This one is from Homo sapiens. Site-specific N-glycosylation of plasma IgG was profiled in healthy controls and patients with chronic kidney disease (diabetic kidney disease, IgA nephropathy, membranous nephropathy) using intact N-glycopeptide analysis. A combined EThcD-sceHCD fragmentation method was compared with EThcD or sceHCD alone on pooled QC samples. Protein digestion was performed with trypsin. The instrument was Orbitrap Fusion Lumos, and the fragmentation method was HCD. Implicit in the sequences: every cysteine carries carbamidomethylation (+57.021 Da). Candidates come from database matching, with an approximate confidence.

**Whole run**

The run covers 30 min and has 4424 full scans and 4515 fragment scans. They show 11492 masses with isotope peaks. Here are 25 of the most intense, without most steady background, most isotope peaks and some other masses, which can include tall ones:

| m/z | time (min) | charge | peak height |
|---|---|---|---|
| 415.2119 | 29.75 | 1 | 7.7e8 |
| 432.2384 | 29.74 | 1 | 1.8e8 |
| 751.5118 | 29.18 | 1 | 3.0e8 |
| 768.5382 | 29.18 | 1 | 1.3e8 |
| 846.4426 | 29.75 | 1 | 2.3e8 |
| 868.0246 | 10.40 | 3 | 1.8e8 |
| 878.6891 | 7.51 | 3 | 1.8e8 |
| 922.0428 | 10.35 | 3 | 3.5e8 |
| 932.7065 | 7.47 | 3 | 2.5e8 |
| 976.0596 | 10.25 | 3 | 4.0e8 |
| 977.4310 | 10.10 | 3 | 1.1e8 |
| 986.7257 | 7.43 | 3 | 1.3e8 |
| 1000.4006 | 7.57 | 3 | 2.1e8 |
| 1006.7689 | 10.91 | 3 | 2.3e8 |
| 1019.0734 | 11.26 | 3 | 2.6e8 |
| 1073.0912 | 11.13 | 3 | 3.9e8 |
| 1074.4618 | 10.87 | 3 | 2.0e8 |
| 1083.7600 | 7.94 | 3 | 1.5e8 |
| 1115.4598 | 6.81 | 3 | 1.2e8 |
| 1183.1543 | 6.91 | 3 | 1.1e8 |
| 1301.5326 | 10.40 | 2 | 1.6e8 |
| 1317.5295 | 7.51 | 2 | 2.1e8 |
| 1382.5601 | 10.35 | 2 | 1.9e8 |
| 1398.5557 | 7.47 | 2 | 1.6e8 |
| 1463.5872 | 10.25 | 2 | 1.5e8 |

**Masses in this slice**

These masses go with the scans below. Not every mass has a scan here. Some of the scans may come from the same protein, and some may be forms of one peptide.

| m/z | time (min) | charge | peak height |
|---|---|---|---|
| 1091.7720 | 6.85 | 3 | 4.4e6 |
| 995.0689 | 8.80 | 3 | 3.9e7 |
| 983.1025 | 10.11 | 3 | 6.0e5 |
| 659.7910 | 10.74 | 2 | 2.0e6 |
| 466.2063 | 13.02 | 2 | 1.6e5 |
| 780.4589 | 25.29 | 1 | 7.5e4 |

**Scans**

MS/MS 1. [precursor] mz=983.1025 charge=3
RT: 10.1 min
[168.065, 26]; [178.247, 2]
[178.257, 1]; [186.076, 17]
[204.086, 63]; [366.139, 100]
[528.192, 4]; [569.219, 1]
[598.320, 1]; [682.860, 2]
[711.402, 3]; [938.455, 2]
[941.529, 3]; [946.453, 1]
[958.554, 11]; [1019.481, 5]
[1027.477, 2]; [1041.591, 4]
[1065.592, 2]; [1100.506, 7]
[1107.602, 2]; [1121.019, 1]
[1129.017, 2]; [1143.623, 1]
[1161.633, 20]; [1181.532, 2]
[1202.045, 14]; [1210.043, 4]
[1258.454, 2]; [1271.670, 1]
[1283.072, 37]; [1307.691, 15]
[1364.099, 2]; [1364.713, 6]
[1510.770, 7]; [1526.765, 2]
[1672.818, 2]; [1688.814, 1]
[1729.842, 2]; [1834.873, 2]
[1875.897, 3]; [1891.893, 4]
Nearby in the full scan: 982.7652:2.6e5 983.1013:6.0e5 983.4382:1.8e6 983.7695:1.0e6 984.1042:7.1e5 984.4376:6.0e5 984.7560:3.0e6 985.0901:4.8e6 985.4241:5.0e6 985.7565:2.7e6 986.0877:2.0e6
Sequence: TPLTANITK carrying about 1988 Da of N-glycan of unsettled composition, taking the precursor as the M+1 isotope peak (0.90)
Source protein: Immunoglobulin alpha-2 heavy chain (P0DOX2) (or a close relative)
Matched peaks: {"366.139": "oxonium HexHexNAc", "204.086": "oxonium HexNAc", "168.065": "oxonium HexNAc-2H2O", "1161.633": "Y1", "186.076": "oxonium HexNAc-H2O", "958.554": "Y0", "1364.713": "Y2", "528.192": "oxonium Hex2HexNAc", "711.402": "b7", "1526.765": "Y3", "682.860": "Y2²⁺", "1688.814": "Y4", "598.320": "b6"}

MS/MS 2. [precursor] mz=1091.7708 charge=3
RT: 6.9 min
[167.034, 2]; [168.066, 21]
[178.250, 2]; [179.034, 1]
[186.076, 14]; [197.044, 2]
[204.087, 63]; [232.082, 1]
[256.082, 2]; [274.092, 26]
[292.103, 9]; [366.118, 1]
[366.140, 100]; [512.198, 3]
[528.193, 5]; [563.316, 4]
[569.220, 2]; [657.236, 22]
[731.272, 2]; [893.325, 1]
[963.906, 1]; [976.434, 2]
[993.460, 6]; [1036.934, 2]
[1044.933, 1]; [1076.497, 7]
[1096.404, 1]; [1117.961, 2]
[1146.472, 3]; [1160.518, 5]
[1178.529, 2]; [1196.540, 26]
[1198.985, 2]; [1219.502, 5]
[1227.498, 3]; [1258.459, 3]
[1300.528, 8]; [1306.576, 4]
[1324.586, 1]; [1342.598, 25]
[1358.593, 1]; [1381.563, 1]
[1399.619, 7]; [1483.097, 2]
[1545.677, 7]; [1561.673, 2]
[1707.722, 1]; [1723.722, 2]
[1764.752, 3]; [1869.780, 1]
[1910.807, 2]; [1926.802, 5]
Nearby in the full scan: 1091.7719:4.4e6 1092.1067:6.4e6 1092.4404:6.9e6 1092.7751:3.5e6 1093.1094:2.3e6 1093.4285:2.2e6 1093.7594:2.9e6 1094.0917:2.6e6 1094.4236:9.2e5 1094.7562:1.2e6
Sequence: none found

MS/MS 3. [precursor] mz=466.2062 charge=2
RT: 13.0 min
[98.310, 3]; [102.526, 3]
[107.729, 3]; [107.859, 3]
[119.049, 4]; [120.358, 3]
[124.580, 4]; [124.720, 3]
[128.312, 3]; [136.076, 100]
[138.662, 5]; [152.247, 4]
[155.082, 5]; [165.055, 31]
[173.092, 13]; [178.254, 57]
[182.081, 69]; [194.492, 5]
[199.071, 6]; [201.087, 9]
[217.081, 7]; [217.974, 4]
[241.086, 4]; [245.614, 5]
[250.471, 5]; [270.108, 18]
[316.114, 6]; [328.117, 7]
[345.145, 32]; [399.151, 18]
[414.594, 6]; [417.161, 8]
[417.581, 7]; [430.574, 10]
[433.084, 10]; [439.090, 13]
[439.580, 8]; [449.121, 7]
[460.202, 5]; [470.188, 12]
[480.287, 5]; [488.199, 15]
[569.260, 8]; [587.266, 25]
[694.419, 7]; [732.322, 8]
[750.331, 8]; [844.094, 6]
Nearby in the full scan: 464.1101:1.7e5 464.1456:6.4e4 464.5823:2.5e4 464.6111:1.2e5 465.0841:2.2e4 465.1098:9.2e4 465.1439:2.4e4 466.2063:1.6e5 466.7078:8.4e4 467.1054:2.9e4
Sequence: AEDTAVYY (0.99)
Source protein: Immunoglobulin alpha-2 heavy chain (P0DOX2) (or a close relative)
Matched peaks: {"136.076": "imm. Y", "182.081": "y1", "345.145": "y2", "587.266": "b6", "399.151": "b4-H2O", "488.199": "b5", "173.092": "a2", "470.188": "b5-H2O", "201.087": "b2", "417.161": "b4", "750.331": "b7", "732.322": "b7-H2O", "569.260": "b6-H2O", "217.081": "internal-DT", "316.114": "b3", "199.071": "internal-DT-H2O", "460.202": "a5"}

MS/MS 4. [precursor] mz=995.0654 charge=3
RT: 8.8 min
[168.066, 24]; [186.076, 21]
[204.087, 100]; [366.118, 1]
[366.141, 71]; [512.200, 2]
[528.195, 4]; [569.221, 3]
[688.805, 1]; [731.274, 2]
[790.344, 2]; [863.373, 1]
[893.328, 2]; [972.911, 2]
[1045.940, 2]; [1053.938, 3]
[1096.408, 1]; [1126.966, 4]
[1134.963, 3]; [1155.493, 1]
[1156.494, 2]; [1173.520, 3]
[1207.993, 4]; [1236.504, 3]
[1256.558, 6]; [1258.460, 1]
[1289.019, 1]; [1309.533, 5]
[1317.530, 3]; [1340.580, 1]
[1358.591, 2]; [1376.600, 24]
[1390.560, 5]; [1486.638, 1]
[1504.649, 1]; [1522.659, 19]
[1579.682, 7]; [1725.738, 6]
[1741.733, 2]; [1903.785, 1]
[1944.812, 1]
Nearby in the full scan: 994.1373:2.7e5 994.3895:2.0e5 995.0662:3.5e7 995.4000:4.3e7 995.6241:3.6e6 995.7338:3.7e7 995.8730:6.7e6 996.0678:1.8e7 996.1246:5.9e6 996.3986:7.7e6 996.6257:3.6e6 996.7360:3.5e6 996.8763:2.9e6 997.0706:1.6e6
Sequence: no confident match

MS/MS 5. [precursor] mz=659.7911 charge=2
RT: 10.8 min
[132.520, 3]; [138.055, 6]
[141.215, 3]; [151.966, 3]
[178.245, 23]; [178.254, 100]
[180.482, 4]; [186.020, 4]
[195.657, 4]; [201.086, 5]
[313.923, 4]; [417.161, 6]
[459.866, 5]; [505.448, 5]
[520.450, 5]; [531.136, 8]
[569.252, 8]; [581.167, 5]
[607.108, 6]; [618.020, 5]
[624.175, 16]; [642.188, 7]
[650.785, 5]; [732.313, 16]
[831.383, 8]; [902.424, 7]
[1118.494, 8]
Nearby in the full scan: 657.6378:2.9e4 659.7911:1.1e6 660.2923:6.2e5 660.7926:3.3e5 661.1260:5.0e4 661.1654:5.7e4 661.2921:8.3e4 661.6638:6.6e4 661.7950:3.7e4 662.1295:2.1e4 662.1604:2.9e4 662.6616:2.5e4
Compared with scan 3, this peptide measures about 387.17 Da heavier. Shared peaks include that scan's b2 and b4. Shifted by that mass: that scan's y1 to 569.252 (y4 here), y2 to 732.313 (y5 here).
Sequence: AEDTAVYYCAR (0.99)
Source protein: Immunoglobulin alpha-2 heavy chain (P0DOX2) (or a close relative)
Matched peaks: {"732.313": "y5", "1118.494": "y9", "831.383": "y6", "569.252": "y4", "902.424": "y7", "417.161": "b4", "201.086": "b2", "650.785": "precursor-H2O²⁺"}

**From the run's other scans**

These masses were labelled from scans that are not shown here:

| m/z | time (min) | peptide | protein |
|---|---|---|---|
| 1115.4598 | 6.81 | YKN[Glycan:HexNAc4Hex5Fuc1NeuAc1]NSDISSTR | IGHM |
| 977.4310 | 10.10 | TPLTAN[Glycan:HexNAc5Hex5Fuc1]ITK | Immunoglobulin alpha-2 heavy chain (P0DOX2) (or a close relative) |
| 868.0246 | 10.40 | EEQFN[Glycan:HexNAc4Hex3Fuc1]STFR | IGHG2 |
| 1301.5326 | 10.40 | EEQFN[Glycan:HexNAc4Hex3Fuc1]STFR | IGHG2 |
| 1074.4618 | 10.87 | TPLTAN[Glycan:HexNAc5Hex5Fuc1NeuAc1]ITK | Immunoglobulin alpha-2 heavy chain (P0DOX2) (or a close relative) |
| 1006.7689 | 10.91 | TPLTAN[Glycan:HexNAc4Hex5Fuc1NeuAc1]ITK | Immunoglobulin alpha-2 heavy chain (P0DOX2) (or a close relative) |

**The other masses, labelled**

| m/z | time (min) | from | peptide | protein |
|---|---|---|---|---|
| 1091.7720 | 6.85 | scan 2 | not assigned | - |
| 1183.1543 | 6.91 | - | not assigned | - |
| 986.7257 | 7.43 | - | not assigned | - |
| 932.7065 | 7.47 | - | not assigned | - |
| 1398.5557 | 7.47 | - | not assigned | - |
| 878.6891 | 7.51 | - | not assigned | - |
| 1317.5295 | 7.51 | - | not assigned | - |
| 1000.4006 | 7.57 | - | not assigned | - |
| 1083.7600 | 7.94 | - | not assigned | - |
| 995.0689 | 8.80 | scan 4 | not assigned | - |
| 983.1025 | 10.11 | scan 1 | TPLTANITK with an N-glycan of about 1988 Da, composition not settled, taking the precursor as the M+1 isotope peak | Immunoglobulin alpha-2 heavy chain (P0DOX2) (or a close relative) |
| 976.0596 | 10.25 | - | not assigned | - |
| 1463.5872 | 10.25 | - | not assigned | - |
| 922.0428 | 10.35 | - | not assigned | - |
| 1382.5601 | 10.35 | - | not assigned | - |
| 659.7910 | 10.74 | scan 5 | AEDTAVYYCAR | Immunoglobulin alpha-2 heavy chain (P0DOX2) (or a close relative) |
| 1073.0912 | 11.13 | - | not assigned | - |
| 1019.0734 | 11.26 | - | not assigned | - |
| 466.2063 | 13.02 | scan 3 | AEDTAVYY | Immunoglobulin alpha-2 heavy chain (P0DOX2) (or a close relative) |
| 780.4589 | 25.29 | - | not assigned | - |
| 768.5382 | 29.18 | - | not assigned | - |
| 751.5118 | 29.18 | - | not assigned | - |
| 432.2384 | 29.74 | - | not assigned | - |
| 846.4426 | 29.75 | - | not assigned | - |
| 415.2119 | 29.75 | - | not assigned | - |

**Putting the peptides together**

- Scans 1, 3 and 5: 3 peptides of Immunoglobulin alpha-2 heavy chain (P0DOX2). These scans cover residues 87-97 and 315-323 of its 455 residues. Each could also come from a close relative.